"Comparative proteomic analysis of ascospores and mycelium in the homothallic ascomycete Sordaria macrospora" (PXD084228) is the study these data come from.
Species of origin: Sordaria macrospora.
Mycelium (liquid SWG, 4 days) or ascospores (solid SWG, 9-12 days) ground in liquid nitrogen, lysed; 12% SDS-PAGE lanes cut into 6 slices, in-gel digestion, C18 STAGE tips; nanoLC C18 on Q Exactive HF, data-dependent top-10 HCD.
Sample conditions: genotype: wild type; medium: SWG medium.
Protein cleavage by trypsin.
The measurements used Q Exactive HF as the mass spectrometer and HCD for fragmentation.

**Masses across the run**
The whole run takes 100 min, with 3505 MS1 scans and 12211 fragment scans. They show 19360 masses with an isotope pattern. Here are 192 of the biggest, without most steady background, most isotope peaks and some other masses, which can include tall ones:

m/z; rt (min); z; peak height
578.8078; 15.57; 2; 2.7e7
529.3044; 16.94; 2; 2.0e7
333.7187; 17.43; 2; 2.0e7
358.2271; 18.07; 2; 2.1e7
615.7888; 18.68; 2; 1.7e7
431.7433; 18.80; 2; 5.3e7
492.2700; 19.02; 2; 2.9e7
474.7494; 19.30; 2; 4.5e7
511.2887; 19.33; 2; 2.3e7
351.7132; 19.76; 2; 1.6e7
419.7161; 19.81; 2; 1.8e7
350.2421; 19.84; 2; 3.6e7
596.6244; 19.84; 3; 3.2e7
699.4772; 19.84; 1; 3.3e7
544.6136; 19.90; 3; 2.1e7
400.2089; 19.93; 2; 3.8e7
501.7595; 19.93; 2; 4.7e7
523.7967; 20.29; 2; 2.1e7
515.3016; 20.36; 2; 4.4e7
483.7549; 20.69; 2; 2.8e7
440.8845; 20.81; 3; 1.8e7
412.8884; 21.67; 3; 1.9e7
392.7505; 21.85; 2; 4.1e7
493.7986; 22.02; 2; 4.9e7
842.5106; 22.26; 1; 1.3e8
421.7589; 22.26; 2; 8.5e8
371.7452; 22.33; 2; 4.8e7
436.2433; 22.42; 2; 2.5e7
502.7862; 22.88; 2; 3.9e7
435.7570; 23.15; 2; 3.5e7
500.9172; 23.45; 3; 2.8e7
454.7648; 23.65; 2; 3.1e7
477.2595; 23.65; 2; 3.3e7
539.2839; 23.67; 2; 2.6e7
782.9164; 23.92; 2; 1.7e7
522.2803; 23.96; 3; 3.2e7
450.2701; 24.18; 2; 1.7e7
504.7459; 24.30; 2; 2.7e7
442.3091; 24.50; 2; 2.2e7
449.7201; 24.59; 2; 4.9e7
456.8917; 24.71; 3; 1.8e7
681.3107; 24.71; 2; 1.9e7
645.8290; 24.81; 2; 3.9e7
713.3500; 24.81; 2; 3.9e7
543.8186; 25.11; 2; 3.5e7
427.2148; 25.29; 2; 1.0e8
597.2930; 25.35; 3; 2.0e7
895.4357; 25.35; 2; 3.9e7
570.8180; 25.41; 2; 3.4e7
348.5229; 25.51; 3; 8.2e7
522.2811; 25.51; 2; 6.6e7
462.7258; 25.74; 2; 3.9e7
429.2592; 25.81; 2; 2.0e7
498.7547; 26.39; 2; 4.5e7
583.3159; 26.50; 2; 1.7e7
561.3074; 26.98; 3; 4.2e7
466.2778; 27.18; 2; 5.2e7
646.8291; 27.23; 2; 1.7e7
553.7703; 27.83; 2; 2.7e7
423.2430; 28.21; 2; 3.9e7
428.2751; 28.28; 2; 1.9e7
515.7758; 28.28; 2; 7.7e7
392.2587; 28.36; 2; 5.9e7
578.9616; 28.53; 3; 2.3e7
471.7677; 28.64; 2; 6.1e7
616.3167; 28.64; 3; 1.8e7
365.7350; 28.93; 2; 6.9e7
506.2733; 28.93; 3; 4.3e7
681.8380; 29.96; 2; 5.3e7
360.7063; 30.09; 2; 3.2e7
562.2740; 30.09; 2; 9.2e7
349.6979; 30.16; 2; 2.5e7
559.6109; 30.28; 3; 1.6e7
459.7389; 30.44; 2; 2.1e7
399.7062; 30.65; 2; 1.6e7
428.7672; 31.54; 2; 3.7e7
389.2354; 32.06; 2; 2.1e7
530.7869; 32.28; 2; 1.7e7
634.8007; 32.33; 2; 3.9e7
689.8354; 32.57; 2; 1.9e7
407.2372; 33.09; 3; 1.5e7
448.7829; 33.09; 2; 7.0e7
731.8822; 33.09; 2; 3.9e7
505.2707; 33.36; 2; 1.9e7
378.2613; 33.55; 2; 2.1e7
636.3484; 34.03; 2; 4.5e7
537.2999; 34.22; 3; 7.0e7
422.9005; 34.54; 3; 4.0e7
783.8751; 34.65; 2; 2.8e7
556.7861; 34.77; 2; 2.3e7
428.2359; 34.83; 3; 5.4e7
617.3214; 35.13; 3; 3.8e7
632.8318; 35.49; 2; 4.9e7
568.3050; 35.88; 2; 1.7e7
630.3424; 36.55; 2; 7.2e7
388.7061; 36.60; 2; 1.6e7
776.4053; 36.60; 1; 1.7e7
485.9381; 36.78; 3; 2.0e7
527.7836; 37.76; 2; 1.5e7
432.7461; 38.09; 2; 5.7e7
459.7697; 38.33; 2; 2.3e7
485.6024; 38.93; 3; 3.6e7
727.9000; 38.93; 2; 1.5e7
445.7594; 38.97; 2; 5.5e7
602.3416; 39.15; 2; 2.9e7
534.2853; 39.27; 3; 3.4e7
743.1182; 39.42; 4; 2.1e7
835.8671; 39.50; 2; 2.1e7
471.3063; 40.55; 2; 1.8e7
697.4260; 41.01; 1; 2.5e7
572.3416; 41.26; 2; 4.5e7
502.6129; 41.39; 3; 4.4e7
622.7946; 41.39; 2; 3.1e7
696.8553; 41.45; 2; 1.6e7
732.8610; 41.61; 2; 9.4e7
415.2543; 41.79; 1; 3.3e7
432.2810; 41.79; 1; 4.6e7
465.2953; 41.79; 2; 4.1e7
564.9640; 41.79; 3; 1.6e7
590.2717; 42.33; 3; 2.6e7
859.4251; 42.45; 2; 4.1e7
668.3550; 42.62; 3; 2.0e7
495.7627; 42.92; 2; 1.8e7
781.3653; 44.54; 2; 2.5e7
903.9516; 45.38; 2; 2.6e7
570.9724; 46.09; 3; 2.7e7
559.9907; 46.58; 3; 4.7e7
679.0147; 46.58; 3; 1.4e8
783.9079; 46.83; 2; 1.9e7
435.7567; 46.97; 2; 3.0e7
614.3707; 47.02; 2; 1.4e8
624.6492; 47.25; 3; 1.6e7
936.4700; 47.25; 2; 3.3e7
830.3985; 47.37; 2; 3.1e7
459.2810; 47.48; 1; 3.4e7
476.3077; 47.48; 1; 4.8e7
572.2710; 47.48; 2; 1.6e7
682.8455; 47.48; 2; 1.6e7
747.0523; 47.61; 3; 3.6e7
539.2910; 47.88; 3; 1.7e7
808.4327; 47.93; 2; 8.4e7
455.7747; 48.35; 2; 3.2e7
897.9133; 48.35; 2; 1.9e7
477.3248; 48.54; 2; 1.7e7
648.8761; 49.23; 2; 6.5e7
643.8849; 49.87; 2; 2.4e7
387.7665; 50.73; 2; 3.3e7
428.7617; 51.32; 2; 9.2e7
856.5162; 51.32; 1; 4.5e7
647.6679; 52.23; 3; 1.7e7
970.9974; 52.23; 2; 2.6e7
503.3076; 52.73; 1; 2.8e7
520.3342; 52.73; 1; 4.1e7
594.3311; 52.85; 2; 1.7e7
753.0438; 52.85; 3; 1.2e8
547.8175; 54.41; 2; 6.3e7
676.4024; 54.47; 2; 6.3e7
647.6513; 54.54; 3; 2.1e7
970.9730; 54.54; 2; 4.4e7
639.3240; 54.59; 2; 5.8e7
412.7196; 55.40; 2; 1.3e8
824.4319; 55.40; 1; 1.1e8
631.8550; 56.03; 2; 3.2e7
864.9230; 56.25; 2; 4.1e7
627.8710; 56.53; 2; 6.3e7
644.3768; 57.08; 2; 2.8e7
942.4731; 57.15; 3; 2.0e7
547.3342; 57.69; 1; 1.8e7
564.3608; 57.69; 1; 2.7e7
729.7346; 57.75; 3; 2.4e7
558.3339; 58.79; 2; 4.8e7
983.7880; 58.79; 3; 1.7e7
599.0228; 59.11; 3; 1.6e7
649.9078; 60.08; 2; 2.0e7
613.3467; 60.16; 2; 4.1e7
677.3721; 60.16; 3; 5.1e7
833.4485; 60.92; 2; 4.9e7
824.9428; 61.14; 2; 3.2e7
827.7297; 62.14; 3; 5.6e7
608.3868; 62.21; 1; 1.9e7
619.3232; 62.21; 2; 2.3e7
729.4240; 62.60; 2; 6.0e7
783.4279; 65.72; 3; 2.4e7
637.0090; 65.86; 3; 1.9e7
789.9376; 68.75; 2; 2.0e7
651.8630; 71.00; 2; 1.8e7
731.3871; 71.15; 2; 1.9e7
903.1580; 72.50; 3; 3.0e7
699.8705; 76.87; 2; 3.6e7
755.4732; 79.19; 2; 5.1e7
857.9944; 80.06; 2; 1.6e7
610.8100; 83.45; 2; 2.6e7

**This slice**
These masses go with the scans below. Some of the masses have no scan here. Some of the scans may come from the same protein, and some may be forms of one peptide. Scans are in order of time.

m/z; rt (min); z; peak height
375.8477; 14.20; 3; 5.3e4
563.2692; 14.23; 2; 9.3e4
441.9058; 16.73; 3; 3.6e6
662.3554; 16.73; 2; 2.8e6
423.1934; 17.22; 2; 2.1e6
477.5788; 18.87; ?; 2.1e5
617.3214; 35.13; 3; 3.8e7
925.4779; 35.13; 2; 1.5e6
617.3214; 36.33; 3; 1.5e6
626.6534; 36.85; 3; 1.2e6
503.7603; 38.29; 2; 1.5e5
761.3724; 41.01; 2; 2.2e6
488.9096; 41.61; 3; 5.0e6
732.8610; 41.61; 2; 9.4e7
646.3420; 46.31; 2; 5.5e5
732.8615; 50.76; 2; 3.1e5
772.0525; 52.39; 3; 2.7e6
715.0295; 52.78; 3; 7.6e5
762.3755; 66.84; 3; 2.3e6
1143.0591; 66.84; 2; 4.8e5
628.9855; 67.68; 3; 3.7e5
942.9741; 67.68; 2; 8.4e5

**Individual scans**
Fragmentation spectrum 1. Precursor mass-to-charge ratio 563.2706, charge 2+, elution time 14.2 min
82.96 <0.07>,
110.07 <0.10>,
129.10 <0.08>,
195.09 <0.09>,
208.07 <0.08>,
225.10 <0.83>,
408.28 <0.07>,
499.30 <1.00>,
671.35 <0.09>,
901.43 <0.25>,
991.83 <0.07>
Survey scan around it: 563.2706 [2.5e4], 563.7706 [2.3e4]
Annotated peaks: {"y4": 499.30, "b2": 225.10, "y8": 901.43, "H immonium": 110.07, "y6": 671.35}
Possible peptides:
1) SHTEGDPNLR | 90%
From: SHSP domain-containing protein (SMACR_09240, A0A8S8ZPG0)

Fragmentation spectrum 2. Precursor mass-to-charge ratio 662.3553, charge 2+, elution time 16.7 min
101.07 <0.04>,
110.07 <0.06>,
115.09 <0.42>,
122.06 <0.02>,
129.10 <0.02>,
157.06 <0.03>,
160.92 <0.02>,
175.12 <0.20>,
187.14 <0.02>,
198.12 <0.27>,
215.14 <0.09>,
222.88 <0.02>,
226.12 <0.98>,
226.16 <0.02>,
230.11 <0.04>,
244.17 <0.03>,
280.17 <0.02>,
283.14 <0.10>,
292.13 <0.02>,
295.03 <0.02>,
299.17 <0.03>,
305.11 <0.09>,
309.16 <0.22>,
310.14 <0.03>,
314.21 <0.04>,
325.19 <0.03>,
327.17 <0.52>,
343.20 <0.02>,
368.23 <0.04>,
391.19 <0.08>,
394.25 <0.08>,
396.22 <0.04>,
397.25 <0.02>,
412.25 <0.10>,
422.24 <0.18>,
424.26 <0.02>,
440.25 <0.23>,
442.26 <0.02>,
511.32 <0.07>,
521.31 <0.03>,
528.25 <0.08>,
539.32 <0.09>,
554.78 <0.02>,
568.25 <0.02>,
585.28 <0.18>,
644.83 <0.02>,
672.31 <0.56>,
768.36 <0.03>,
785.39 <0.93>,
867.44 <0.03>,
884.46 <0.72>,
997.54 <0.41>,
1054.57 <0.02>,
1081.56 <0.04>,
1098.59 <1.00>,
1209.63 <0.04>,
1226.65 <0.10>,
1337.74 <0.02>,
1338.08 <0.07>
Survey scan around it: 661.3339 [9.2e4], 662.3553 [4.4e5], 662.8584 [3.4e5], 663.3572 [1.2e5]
Annotated peaks: {"y10": 1098.59, "b2": 226.12, "y7": 785.39, "y8": 884.46, "y6": 672.31, "b3": 327.17, "y9": 997.54, "a2": 198.12, "b4": 440.25, "b3-H2O": 309.16, "y1": 175.12, "b4-H2O": 422.24, "y5": 585.28, "a4": 412.25, "y11": 1226.65, "internal TL": 215.14, "b5": 539.32, "y4": 528.25, "y3": 391.19, "a5": 511.32, "H immonium": 110.07, "Q immonium": 101.07, "internal QT": 230.11, "y11-NH3": 1209.63, "internal TLV": 314.21, "y10-NH3": 1081.56, "internal QTL-H2O": 325.19, "y7-NH3": 768.36, "b5-H2O": 521.31, "a3": 299.17, "b3-NH3": 310.14, "y8-NH3": 867.44, "y5-NH3": 568.25, "internal QTLV": 442.26, "internal QTL": 343.20, "internal TL-CO": 187.14}
Possible peptides:
1) PQTLVISGHSER | 99%
From: SHSP domain-containing protein (SMACR_09240, A0A8S8ZPG0)

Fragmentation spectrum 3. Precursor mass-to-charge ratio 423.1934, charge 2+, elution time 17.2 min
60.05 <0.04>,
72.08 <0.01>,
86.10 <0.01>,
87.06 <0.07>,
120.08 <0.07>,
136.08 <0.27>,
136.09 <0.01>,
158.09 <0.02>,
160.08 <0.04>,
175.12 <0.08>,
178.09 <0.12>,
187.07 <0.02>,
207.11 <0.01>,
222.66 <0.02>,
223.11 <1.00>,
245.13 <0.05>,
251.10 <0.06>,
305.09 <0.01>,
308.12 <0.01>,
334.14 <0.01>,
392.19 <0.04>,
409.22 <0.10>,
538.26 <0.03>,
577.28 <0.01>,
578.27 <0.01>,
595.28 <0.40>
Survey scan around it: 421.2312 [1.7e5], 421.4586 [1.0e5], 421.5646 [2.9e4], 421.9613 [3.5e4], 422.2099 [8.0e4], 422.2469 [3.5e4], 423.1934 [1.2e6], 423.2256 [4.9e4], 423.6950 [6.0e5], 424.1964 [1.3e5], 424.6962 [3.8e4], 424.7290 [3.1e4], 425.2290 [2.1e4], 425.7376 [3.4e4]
Annotated peaks: {"a2": 223.11, "y5": 595.28, "Y immonium": 136.08, "y3": 409.22, "y1": 175.12, "F immonium": 120.08, "b2": 251.10, "y2-NH3": 245.13, "y3-NH3": 392.19, "a1": 60.05, "y4": 538.26, "internal GE": 187.07, "y1-NH3": 158.09, "internal GEF": 334.14, "b3": 308.12, "y5-H2O": 577.28}
Possible peptides:
1) SYGEFSR | 98%
From: SHSP domain-containing protein (SMACR_09240, A0A8S8ZPG0)

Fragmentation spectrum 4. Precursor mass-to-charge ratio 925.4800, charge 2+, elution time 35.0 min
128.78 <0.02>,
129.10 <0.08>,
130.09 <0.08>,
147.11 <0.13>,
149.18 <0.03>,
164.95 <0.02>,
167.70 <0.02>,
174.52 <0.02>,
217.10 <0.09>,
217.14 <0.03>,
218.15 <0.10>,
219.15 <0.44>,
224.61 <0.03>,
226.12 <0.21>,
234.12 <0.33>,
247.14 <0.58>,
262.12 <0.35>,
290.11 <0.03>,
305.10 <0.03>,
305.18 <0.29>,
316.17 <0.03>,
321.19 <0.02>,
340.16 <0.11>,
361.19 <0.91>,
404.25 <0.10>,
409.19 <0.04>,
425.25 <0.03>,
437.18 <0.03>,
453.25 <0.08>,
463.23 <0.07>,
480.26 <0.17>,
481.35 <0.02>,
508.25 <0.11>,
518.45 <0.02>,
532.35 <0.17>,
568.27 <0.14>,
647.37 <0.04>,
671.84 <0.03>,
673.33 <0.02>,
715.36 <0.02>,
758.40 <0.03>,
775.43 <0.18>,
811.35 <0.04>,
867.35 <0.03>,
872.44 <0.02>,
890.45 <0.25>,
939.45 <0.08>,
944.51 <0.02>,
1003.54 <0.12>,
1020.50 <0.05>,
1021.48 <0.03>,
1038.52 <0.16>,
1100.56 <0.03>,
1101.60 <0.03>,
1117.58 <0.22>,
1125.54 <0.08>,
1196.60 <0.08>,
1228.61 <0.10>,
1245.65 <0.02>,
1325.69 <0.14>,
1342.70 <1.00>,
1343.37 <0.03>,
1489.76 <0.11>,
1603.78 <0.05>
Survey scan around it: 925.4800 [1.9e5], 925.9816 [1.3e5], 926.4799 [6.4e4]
Annotated peaks: {"y12": 1342.70, "b3": 361.19, "b2": 247.14, "a2": 219.15, "internal FN": 262.12, "internal FN-CO": 234.12, "y3": 305.18, "y8": 890.45, "y10": 1117.58, "internal PQ": 226.12, "y7": 775.43, "a4": 480.26, "y5": 532.35, "y12-NH3": 1325.69, "internal PQNID": 568.27, "y1": 147.11, "y9": 1003.54, "internal PQN": 340.16, "y13": 1489.76, "b4": 508.25, "y11-NH3": 1228.61, "y2": 218.15, "y4": 404.25, "y1-NH3": 130.09, "y1-H2O": 129.10, "y14": 1603.78, "y6": 647.37, "internal FNF": 409.19, "y10-NH3": 1100.56, "y12++": 671.84, "y7-NH3": 758.40, "y11": 1245.65, "y8-H2O": 872.44, "b6-H2O": 715.36}
Possible peptides:
1) VFNFPQNIDQDKVSAK | 99%
From: SHSP domain-containing protein (SMACR_09240, A0A8S8ZPG0)

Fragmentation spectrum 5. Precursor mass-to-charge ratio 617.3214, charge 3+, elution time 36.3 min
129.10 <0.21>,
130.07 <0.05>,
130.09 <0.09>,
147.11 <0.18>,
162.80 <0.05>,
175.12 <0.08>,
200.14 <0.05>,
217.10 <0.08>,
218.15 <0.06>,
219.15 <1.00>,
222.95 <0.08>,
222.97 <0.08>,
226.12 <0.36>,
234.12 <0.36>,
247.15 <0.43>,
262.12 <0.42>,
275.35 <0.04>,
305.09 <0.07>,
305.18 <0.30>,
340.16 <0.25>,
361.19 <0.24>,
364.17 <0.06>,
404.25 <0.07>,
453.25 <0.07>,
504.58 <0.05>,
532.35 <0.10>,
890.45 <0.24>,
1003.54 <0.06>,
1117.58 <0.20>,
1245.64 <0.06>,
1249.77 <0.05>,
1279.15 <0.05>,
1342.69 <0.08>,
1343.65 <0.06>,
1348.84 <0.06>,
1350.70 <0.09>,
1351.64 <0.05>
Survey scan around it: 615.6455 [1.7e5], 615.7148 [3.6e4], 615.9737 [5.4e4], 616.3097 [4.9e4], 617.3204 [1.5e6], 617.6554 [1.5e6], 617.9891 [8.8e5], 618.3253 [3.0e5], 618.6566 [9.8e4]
Same neutral mass as scan 4, in a different charge state. The peaks in common include that scan's y3, y4, y5, y8, y9, y10, y11 and y12.
Annotated peaks: {"a2": 219.15, "b2": 247.15, "internal FN": 262.12, "internal PQ": 226.12, "internal FN-CO": 234.12, "y3": 305.18, "internal PQN": 340.16, "y8": 890.45, "b3": 361.19, "y1-H2O": 129.10, "y10": 1117.58, "y1": 147.11, "y5": 532.35, "y1-NH3": 130.09, "y12": 1342.69, "y4": 404.25, "internal PQNI": 453.25, "y2": 218.15, "y11": 1245.64, "y9": 1003.54, "y2-H2O": 200.14}
Possible peptides:
1) VFNFPQNIDQDKVSAK | 99%
From: SHSP domain-containing protein (SMACR_09240, A0A8S8ZPG0)

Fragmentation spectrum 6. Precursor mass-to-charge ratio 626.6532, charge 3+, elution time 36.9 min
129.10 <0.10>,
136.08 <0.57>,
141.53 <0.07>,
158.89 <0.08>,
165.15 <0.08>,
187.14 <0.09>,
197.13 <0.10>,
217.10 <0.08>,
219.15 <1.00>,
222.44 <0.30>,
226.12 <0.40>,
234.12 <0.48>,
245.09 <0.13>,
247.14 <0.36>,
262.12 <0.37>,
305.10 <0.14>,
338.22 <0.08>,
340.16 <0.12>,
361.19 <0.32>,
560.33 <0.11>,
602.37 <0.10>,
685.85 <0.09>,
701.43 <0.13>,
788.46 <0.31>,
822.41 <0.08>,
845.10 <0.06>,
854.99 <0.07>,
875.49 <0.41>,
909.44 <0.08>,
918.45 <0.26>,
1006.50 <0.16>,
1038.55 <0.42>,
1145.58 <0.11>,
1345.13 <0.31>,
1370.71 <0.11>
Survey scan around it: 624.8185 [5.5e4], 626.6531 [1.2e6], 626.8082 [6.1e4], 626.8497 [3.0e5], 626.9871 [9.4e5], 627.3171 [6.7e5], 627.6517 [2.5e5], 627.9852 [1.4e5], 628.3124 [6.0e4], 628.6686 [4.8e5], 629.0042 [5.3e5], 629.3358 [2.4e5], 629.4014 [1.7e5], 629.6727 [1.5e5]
Annotated peaks: {"a2": 219.15, "b2": 247.14, "b3": 361.19, "y8": 918.45, "internal PQN": 340.16, "y5": 560.33, "y12": 1370.71, "y10": 1145.58, "y1-H2O": 129.10, "y12++": 685.85}
Possible peptides:
1) VFNFPQNIDQDKVS(+27.99)AK | 40%
2) none of these | 60%
From: SHSP domain-containing protein (SMACR_09240, A0A8S8ZPG0), if the peptide is right

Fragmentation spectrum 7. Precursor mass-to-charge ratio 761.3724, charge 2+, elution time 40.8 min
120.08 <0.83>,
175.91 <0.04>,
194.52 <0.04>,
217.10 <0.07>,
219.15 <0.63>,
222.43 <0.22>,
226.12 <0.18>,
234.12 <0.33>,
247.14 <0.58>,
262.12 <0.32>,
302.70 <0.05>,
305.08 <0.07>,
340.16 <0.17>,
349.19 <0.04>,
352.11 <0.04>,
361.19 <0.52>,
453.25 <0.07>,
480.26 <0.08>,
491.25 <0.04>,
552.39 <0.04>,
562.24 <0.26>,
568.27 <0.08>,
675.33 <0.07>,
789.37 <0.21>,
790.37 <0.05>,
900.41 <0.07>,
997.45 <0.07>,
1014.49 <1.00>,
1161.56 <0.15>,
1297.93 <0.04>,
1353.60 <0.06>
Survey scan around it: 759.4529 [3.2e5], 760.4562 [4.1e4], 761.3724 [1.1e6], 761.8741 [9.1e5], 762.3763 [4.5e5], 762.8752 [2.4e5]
Annotated peaks: {"y8": 1014.49, "F immonium": 120.08, "a2": 219.15, "b2": 247.14, "b3": 361.19, "internal FN-CO": 234.12, "internal FN": 262.12, "y4": 562.24, "y6": 789.37, "internal PQ": 226.12, "internal PQN": 340.16, "y9": 1161.56, "internal PQNID": 568.27, "internal PQNI": 453.25, "y8-NH3": 997.45, "y7-NH3": 900.41, "y5": 675.33}
Possible peptides:
1) VFNFPQNIDQD(+57.02)K | 35%
2) VFNFPQNID(+57.02)QDK | 35%
3) none of these | 30%
Too few site-determining ions to place the modification firmly.
From: SHSP domain-containing protein (SMACR_09240, A0A8S8ZPG0), if the peptide is right

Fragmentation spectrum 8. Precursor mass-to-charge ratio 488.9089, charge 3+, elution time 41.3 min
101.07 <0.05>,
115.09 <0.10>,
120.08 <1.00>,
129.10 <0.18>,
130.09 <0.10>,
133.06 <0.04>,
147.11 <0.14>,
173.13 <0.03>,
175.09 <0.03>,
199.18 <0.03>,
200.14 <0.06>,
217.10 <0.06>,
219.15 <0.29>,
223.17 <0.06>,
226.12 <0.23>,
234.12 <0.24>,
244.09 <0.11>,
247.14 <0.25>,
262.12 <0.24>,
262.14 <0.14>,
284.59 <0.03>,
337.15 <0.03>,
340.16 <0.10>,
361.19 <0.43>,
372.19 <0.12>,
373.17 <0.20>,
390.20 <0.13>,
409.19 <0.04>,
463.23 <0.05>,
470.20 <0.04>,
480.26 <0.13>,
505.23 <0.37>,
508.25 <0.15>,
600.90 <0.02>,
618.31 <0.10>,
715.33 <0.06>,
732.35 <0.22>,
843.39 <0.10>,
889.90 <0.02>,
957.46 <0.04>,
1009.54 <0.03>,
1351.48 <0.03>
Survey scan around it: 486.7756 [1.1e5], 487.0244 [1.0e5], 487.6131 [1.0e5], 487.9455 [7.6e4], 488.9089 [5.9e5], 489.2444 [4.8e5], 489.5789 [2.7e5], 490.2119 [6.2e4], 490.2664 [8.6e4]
Relative to scan 5, this peptide measures about 385.24 Da lighter. Shared peaks include scan 5's b2, b3 and y1. Moved by the same mass: scan 5's y8 to 505.23 (y4 here), y9 to 618.31 (y5 here), y10 to 732.35 (y6 here), y12 to 957.46 (y8 here).
Annotated peaks: {"F immonium": 120.08, "b3": 361.19, "y4": 505.23, "a2": 219.15, "b2": 247.14, "internal PQ": 226.12, "y6": 732.35, "y3-NH3": 373.17, "y1-H2O": 129.10, "b4": 508.25, "y2": 262.14, "y1": 147.11, "y3": 390.20, "a4": 480.26, "y3-H2O": 372.19, "internal DQ": 244.09, "internal PQN": 340.16, "y7-NH3": 843.39, "y5": 618.31, "y1-NH3": 130.09, "y6-NH3": 715.33, "Q immonium": 101.07, "y8": 957.46, "internal FNF": 409.19}
Possible peptides:
1) VFNFPQNIDQDK | 99%
From: SHSP domain-containing protein (SMACR_09240, A0A8S8ZPG0)

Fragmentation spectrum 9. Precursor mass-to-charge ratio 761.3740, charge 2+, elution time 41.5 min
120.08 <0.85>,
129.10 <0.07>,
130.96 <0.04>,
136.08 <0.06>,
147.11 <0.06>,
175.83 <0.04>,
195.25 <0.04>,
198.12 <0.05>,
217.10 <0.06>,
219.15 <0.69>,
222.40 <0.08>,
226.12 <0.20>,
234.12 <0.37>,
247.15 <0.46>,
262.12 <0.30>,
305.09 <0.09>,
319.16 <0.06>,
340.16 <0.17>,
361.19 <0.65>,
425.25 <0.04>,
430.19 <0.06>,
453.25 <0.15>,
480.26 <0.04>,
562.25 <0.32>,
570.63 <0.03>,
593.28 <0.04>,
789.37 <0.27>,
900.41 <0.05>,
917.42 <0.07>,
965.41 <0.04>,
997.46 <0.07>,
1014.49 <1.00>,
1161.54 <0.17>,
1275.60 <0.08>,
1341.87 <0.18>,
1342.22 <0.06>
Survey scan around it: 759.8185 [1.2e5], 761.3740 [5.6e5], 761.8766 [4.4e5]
Relative to scan 8, the neutral mass is about 57.03 Da heavier. Recurring here: scan 8's b2, b3 and y1. Shifted by that mass: that scan's y2 to 319.16, y4 to 562.25, y6 to 789.37, y8 to 1014.49.
Annotated peaks: {"y8": 1014.49, "F immonium": 120.08, "a2": 219.15, "b3": 361.19, "b2": 247.15, "internal FN-CO": 234.12, "y4": 562.25, "internal FN": 262.12, "y6": 789.37, "internal PQ": 226.12, "internal PQN": 340.16, "y9": 1161.54, "internal PQNI": 453.25, "y10": 1275.60, "y8-NH3": 997.46, "y1-H2O": 129.10, "y2": 319.16, "y1": 147.11, "y3-NH3": 430.19, "y7-NH3": 900.41, "internal PQ-CO": 198.12}
Possible peptides:
1) VFNFPQNIDQD(+57.02)K | 75%
2) none of these | 25%
From: SHSP domain-containing protein (SMACR_09240, A0A8S8ZPG0), if the peptide is right

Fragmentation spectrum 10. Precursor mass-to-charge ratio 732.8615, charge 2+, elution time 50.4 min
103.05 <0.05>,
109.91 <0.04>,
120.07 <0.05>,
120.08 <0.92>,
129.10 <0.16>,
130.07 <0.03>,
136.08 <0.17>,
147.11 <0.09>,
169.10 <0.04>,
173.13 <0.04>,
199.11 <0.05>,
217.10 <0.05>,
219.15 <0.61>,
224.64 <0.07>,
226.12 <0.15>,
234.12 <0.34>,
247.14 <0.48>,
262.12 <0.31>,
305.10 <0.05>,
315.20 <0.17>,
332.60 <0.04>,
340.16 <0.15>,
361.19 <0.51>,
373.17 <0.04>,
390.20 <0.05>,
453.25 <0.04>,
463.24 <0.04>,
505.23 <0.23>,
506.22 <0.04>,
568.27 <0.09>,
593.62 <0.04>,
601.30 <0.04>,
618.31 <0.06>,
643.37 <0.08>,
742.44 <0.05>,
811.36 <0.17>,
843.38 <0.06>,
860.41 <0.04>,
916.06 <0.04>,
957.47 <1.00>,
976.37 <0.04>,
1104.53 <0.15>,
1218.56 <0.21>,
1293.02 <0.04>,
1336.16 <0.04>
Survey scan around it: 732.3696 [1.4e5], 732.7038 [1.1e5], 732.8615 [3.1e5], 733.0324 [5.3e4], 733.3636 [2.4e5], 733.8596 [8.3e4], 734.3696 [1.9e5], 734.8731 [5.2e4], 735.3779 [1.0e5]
The same neutral mass as scan 8, at another charge, but 9 min later. Shared peaks include that scan's b2, b3, y1, y3, y4, y5 and y8.
Annotated peaks: {"y8": 957.47, "F immonium": 120.08, "a2": 219.15, "b3": 361.19, "b2": 247.14, "internal FN-CO": 234.12, "internal FN": 262.12, "y4": 505.23, "y1-H2O": 129.10, "internal PQN": 340.16, "internal PQ": 226.12, "y9": 1104.53, "internal PQNID": 568.27, "y1": 147.11, "y5": 618.31, "y7-NH3": 843.38, "y3": 390.20, "y7": 860.41, "y3-NH3": 373.17, "internal PQNI": 453.25}
Possible peptides:
1) VFNFPQNIDQDK | 99%
From: SHSP domain-containing protein (SMACR_09240, A0A8S8ZPG0)

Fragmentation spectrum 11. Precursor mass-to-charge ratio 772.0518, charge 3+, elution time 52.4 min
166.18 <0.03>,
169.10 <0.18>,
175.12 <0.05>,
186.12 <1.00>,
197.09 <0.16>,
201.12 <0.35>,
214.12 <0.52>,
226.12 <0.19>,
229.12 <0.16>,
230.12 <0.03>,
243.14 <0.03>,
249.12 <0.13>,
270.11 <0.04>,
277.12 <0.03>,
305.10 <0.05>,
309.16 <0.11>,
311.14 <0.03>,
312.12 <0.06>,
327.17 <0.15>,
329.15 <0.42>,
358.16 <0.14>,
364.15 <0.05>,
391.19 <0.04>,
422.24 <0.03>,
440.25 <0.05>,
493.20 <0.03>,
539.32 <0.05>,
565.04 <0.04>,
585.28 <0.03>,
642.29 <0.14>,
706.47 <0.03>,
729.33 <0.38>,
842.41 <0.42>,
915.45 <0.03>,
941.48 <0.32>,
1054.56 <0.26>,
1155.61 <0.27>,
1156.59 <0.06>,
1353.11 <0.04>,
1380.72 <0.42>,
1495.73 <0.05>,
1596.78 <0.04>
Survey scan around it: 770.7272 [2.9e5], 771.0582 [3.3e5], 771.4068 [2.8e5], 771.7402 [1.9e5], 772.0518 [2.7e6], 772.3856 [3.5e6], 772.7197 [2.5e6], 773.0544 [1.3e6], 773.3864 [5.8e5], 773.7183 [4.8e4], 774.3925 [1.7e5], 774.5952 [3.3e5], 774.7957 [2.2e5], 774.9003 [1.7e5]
Annotated peaks: {"a2": 186.12, "b2": 214.12, "y12": 1380.72, "y7": 842.41, "b3": 329.15, "y6": 729.33, "internal IS": 201.12, "y8": 941.48, "y10": 1155.61, "y9": 1054.56, "internal PQ": 226.12, "b2-NH3": 197.09, "internal DI": 229.12, "internal PQT": 327.17, "y5": 642.29, "internal DIE": 358.16, "internal FT": 249.12, "internal PQT-H2O": 309.16, "b3-NH3": 312.12, "internal PQTLV": 539.32, "internal PQTL": 440.25, "y1": 175.12, "internal FTD": 364.15, "y14": 1596.78, "y3": 391.19, "b3-H2O": 311.14, "y4": 585.28, "internal IE": 243.14, "internal EFTD": 493.20, "internal EF": 277.12, "internal QT": 230.12}
Possible peptides:
1) NVDIEFTDPQTLVISGH(+57.02)SER | 85%
2) none of these | 15%
From: SHSP domain-containing protein (SMACR_09240, A0A8S8ZPG0)

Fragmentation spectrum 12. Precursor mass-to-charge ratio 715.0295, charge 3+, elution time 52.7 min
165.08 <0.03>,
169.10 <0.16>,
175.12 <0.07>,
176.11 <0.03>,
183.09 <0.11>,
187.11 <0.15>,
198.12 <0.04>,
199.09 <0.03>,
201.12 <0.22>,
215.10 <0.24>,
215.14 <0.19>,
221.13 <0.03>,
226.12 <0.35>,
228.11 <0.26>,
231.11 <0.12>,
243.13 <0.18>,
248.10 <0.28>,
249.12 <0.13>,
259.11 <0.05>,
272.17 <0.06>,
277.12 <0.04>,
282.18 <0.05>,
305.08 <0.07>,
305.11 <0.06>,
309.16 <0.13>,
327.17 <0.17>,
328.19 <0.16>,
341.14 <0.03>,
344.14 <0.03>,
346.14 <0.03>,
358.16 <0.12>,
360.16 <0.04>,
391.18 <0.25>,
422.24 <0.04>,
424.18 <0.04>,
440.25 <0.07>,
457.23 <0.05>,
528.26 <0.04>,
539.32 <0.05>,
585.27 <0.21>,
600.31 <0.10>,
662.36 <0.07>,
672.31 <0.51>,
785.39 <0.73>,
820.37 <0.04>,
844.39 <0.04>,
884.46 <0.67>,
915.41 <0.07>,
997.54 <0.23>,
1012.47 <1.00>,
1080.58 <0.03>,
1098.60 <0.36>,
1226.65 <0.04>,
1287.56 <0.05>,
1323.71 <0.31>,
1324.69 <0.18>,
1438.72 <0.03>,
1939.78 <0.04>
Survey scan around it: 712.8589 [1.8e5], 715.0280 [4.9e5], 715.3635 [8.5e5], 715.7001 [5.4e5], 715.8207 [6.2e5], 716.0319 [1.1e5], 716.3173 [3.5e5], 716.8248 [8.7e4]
Against scan 2, the neutral mass is about 819.37 Da heavier. Recurring here: scan 2's y4, y5, y6, y7, y8, y9, y10 and y11.
Annotated peaks: {"y7": 785.39, "y8": 884.46, "y6": 672.31, "y10": 1098.60, "internal PQ": 226.12, "y12": 1323.71, "b2": 215.10, "y9": 997.54, "internal IS": 201.12, "y5": 585.27, "internal TL": 215.14, "internal IE": 243.13, "internal PQT": 327.17, "b3": 328.19, "a2": 187.11, "internal FT": 249.12, "internal PQT-H2O": 309.16, "internal FT-H2O": 231.11, "internal DIE": 358.16, "y1": 175.12, "internal PQTL": 440.25, "y12++": 662.36, "b4": 457.23, "internal PQTLV": 539.32, "internal EF-H2O": 259.11, "y11": 1226.65, "internal PQ-CO": 198.12, "internal EF": 277.12, "b7": 820.37, "y4": 528.26, "y13": 1438.72, "internal DPQ": 341.14, "y10-H2O": 1080.58, "internal FT-CO": 221.13}
Possible peptides:
1) VDIEFTDPQTLVISGHSER | 99%
From: SHSP domain-containing protein (SMACR_09240, A0A8S8ZPG0)

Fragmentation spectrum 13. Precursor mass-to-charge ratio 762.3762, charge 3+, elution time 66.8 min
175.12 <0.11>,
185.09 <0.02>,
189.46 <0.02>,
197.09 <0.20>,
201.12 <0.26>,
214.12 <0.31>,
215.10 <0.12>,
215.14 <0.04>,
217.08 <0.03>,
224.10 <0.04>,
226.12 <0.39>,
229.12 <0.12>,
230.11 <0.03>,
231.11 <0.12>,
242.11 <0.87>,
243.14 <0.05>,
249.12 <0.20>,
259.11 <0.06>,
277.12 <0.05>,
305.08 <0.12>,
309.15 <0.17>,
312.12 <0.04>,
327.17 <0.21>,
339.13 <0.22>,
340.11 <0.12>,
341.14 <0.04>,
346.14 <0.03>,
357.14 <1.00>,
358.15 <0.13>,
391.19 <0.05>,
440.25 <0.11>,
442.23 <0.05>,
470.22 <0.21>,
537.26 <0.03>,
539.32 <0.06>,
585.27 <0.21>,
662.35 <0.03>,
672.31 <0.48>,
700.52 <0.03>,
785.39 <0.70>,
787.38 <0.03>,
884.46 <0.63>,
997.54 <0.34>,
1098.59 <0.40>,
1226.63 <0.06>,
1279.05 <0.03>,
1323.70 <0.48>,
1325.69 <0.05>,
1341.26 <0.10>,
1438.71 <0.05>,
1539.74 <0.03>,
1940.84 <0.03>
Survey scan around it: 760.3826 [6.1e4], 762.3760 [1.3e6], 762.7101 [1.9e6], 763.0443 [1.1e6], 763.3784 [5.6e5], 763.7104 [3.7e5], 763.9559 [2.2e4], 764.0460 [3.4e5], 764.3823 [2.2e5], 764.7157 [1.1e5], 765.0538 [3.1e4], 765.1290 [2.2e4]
Relative to scan 12, the neutral mass is about 142.04 Da heavier. Shared peaks include that scan's y7, y8, y9, y10, y11, y12, y12++ and y13. Shifted by that mass: that scan's b2 to 357.14 (b3 here), b3 to 470.22 (b4 here).
Annotated peaks: {"b3": 357.14, "b2": 242.11, "y7": 785.39, "y8": 884.46, "y6": 672.31, "y12": 1323.70, "y10": 1098.59, "internal PQ": 226.12, "y9": 997.54, "a2": 214.12, "internal IS": 201.12, "b3-H2O": 339.13, "y5": 585.27, "b4": 470.22, "internal PQT": 327.17, "internal FT": 249.12, "internal PQT-H2O": 309.15, "internal DI": 229.12, "internal VD": 215.10, "internal FT-H2O": 231.11, "b3-NH3": 340.11, "y1": 175.12, "internal PQTL": 440.25, "internal PQTLV": 539.32, "y11": 1226.63, "internal EF-H2O": 259.11, "internal EF": 277.12, "y13": 1438.71, "a4": 442.23, "internal IE": 243.14, "y3": 391.19, "internal TL": 215.14, "b2-H2O": 224.10, "internal DPQ": 341.14, "internal TD": 217.08, "y12++": 662.35, "internal QT": 230.11}
Possible peptides:
1) (+27.99)-NVDIEFTDPQTLVISGHSER | 80%
2) none of these | 20%
From: SHSP domain-containing protein (SMACR_09240, A0A8S8ZPG0), if the peptide is right

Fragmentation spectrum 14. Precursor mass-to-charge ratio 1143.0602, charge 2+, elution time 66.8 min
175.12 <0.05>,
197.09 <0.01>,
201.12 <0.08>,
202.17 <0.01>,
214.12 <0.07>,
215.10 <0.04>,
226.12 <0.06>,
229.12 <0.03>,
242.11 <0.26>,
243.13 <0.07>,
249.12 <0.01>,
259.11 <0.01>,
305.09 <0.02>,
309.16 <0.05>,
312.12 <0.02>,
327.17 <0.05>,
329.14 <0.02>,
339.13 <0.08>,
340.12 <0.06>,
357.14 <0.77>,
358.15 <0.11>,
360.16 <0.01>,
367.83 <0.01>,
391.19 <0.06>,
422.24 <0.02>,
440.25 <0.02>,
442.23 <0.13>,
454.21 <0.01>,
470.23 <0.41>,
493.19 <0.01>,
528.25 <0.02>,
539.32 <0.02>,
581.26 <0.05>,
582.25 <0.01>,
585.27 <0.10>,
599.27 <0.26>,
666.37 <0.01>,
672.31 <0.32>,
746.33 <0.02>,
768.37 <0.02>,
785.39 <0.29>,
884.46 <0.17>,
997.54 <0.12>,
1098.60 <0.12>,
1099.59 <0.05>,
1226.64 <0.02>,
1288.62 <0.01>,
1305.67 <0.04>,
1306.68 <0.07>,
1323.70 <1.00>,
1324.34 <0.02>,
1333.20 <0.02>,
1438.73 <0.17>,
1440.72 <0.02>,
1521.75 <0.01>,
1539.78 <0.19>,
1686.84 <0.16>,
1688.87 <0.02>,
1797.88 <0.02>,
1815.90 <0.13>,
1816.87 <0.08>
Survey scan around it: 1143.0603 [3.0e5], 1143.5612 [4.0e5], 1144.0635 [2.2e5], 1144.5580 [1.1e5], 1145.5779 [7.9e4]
Relative to scan 12, the neutral mass is about 142.04 Da heavier. Recurring here: that scan's y6, y7, y8, y9, y10, y11, y12 and y13. Shifted by that mass: scan 12's b2 to 357.14 (b3 here), b3 to 470.23 (b4 here), b4 to 599.27 (b5 here).
Annotated peaks: {"y12": 1323.70, "b3": 357.14, "b4": 470.23, "y6": 672.31, "y7": 785.39, "b5": 599.27, "b2": 242.11, "y14": 1539.78, "y13": 1438.73, "y8": 884.46, "y15": 1686.84, "y16": 1815.90, "a4": 442.23, "y9": 997.54, "y10": 1098.60, "y5": 585.27, "internal IS": 201.12, "b3-H2O": 339.13, "internal IE": 243.13, "y12-NH3": 1306.68, "a2": 214.12, "b3-NH3": 340.12, "internal PQ": 226.12, "y3": 391.19, "internal PQT-H2O": 309.16, "internal PQT": 327.17, "y1": 175.12, "b5-H2O": 581.26, "internal VD": 215.10, "internal DI": 229.12, "internal PQTL": 440.25, "b6": 746.33, "internal PQTLV": 539.32, "y11": 1226.64, "y4": 528.25, "a3": 329.14, "y16-H2O": 1797.88, "y7-NH3": 768.37, "internal FT": 249.12}
Possible peptides:
1) (+27.99)-NVDIEFTDPQTLVISGHSER | 85%
2) none of these | 15%
From: SHSP domain-containing protein (SMACR_09240, A0A8S8ZPG0)

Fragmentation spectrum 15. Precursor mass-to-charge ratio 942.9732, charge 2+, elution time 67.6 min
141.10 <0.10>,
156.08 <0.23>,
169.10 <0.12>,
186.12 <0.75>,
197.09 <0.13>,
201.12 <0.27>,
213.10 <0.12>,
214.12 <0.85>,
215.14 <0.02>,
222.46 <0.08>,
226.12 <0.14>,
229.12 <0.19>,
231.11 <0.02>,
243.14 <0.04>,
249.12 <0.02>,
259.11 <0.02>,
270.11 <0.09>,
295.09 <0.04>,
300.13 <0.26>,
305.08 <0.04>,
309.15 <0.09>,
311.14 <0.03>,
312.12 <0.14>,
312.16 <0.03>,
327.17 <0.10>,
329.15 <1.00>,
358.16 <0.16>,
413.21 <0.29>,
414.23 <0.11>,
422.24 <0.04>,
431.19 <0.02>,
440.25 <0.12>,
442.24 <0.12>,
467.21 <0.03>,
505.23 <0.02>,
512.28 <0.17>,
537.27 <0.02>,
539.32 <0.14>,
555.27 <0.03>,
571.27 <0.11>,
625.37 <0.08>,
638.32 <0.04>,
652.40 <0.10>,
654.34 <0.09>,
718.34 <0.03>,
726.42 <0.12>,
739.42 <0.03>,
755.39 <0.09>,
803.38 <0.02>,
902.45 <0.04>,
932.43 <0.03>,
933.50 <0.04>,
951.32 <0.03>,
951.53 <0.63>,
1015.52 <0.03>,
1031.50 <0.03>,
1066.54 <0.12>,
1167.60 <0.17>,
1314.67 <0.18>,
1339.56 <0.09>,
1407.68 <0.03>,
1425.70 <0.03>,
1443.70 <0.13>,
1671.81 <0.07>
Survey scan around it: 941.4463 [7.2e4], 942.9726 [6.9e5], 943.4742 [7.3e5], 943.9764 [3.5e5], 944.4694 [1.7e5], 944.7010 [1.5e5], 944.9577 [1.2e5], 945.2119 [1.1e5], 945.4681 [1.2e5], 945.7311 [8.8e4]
Relative to scan 11, this peptide measures about 429.20 Da lighter. The peaks in common include scan 11's b2 and b3. Shifted by that mass: that scan's y4 to 156.08 (y1 here), y5 to 213.10 (y2 here), y6 to 300.13 (y3 here), y7 to 413.21 (y4 here), y8 to 512.28 (y5 here).
Annotated peaks: {"b3": 329.15, "b2": 214.12, "a2": 186.12, "y9": 951.53, "y4": 413.21, "internal IS": 201.12, "y3": 300.13, "y1": 156.08, "internal DI": 229.12, "y12": 1314.67, "y5": 512.28, "y11": 1167.60, "internal DIE": 358.16, "internal PQTLV": 539.32, "internal PQ": 226.12, "b3-NH3": 312.12, "y13": 1443.70, "b2-NH3": 197.09, "b4": 442.24, "y7": 726.42, "y2": 213.10, "y10": 1066.54, "internal PQTL": 440.25, "b5": 571.27, "internal PQTLVI": 652.40, "internal PQT": 327.17, "internal PQT-H2O": 309.15, "y6": 625.37, "y15": 1671.81, "y9-H2O": 933.50, "internal IE": 243.14, "y13-H2O": 1425.70, "b6": 718.34, "b3-H2O": 311.14, "internal FT-H2O": 231.11, "internal FT": 249.12, "internal TL": 215.14}
Possible peptides:
1) NVDIEFTDPQTLVISGH | 99%
From: SHSP domain-containing protein (SMACR_09240, A0A8S8ZPG0)

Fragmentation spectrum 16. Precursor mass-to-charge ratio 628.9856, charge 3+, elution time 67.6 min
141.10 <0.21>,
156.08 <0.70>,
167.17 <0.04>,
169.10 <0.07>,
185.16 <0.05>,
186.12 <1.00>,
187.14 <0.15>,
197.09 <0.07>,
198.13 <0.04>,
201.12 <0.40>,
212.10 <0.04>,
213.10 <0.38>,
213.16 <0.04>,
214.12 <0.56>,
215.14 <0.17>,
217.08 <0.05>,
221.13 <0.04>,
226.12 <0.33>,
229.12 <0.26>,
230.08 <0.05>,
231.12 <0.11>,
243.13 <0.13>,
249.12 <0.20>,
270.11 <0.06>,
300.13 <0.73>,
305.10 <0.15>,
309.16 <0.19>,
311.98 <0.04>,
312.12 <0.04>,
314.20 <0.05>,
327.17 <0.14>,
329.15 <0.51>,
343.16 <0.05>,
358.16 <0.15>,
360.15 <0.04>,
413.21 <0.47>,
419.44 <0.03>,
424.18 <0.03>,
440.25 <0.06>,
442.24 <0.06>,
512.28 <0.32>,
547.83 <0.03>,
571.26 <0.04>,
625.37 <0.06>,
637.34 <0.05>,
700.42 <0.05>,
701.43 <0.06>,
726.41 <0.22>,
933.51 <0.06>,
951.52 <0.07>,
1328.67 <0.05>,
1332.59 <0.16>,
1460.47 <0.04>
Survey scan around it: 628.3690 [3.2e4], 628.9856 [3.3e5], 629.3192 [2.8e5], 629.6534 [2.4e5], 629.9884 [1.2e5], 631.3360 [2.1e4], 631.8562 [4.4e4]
Same neutral mass as scan 15, in a different charge state and at about the same time. Shared peaks include that scan's y1, y2, y3, y4, y5, y6, y7 and y9.
Annotated peaks: {"a2": 186.12, "y3": 300.13, "y1": 156.08, "b2": 214.12, "b3": 329.15, "y4": 413.21, "internal IS": 201.12, "y2": 213.10, "internal PQ": 226.12, "y5": 512.28, "internal DI": 229.12, "y7": 726.41, "internal FT": 249.12, "internal PQT-H2O": 309.16, "internal TL": 215.14, "internal TL-CO": 187.14, "internal DIE": 358.16, "internal PQT": 327.17, "internal IE": 243.13, "y9": 951.52, "b2-NH3": 197.09, "y9-H2O": 933.51, "internal PQTL": 440.25, "y6": 625.37, "b4": 442.24, "internal TD": 217.08, "internal LV-CO": 185.16, "internal FT-CO": 221.13, "b3-NH3": 312.12, "internal LV": 213.16}
Possible peptides:
1) NVDIEFTDPQTLVISGH | 99%
From: SHSP domain-containing protein (SMACR_09240, A0A8S8ZPG0)

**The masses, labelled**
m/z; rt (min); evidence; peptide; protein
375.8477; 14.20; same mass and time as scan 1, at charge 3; SHTEGDPNLR; SHSP domain-containing protein (A0A8S8ZPG0)
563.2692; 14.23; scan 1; SHTEGDPNLR; SHSP domain-containing protein (A0A8S8ZPG0)
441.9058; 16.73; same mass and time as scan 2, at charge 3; PQTLVISGHSER; SHSP domain-containing protein (A0A8S8ZPG0)
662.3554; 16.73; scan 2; PQTLVISGHSER; SHSP domain-containing protein (A0A8S8ZPG0)
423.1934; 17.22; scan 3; SYGEFSR; SHSP domain-containing protein (A0A8S8ZPG0)
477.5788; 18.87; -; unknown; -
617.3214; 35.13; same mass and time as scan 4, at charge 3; VFNFPQNIDQDKVSAK; SHSP domain-containing protein (A0A8S8ZPG0)
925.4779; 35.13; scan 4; VFNFPQNIDQDKVSAK; SHSP domain-containing protein (A0A8S8ZPG0)
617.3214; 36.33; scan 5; VFNFPQNIDQDKVSAK; SHSP domain-containing protein (A0A8S8ZPG0)
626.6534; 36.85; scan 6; VFNFPQNIDQDKVS(+27.99)AK (only a guess); SHSP domain-containing protein (A0A8S8ZPG0), if the peptide is right
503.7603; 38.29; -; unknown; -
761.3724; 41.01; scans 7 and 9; VFNFPQNIDQD(+57.02)K (uncertain); SHSP domain-containing protein (A0A8S8ZPG0), if the peptide is right
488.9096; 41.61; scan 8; VFNFPQNIDQDK; SHSP domain-containing protein (A0A8S8ZPG0)
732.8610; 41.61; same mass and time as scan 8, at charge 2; VFNFPQNIDQDK; SHSP domain-containing protein (A0A8S8ZPG0)
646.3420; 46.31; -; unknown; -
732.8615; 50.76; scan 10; VFNFPQNIDQDK; SHSP domain-containing protein (A0A8S8ZPG0)
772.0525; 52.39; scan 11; NVDIEFTDPQTLVISGH(+57.02)SER; SHSP domain-containing protein (A0A8S8ZPG0)
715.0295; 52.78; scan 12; VDIEFTDPQTLVISGHSER; SHSP domain-containing protein (A0A8S8ZPG0)
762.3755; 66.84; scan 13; (+27.99)-NVDIEFTDPQTLVISGHSER (uncertain); SHSP domain-containing protein (A0A8S8ZPG0), if the peptide is right
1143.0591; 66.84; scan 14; (+27.99)-NVDIEFTDPQTLVISGHSER; SHSP domain-containing protein (A0A8S8ZPG0)
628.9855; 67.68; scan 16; NVDIEFTDPQTLVISGH; SHSP domain-containing protein (A0A8S8ZPG0)
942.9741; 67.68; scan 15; NVDIEFTDPQTLVISGH; SHSP domain-containing protein (A0A8S8ZPG0)

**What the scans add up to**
- Scans 1, 2, 3, 4, 5, 8, 10, 11, 12, 14, 15 and 16: 8 peptides of SHSP domain-containing protein (SMACR_09240, A0A8S8ZPG0). These scans cover residues 84-113 and 161-183 of its 208 residues. Scans 6, 7, 9 and 13 may belong here too.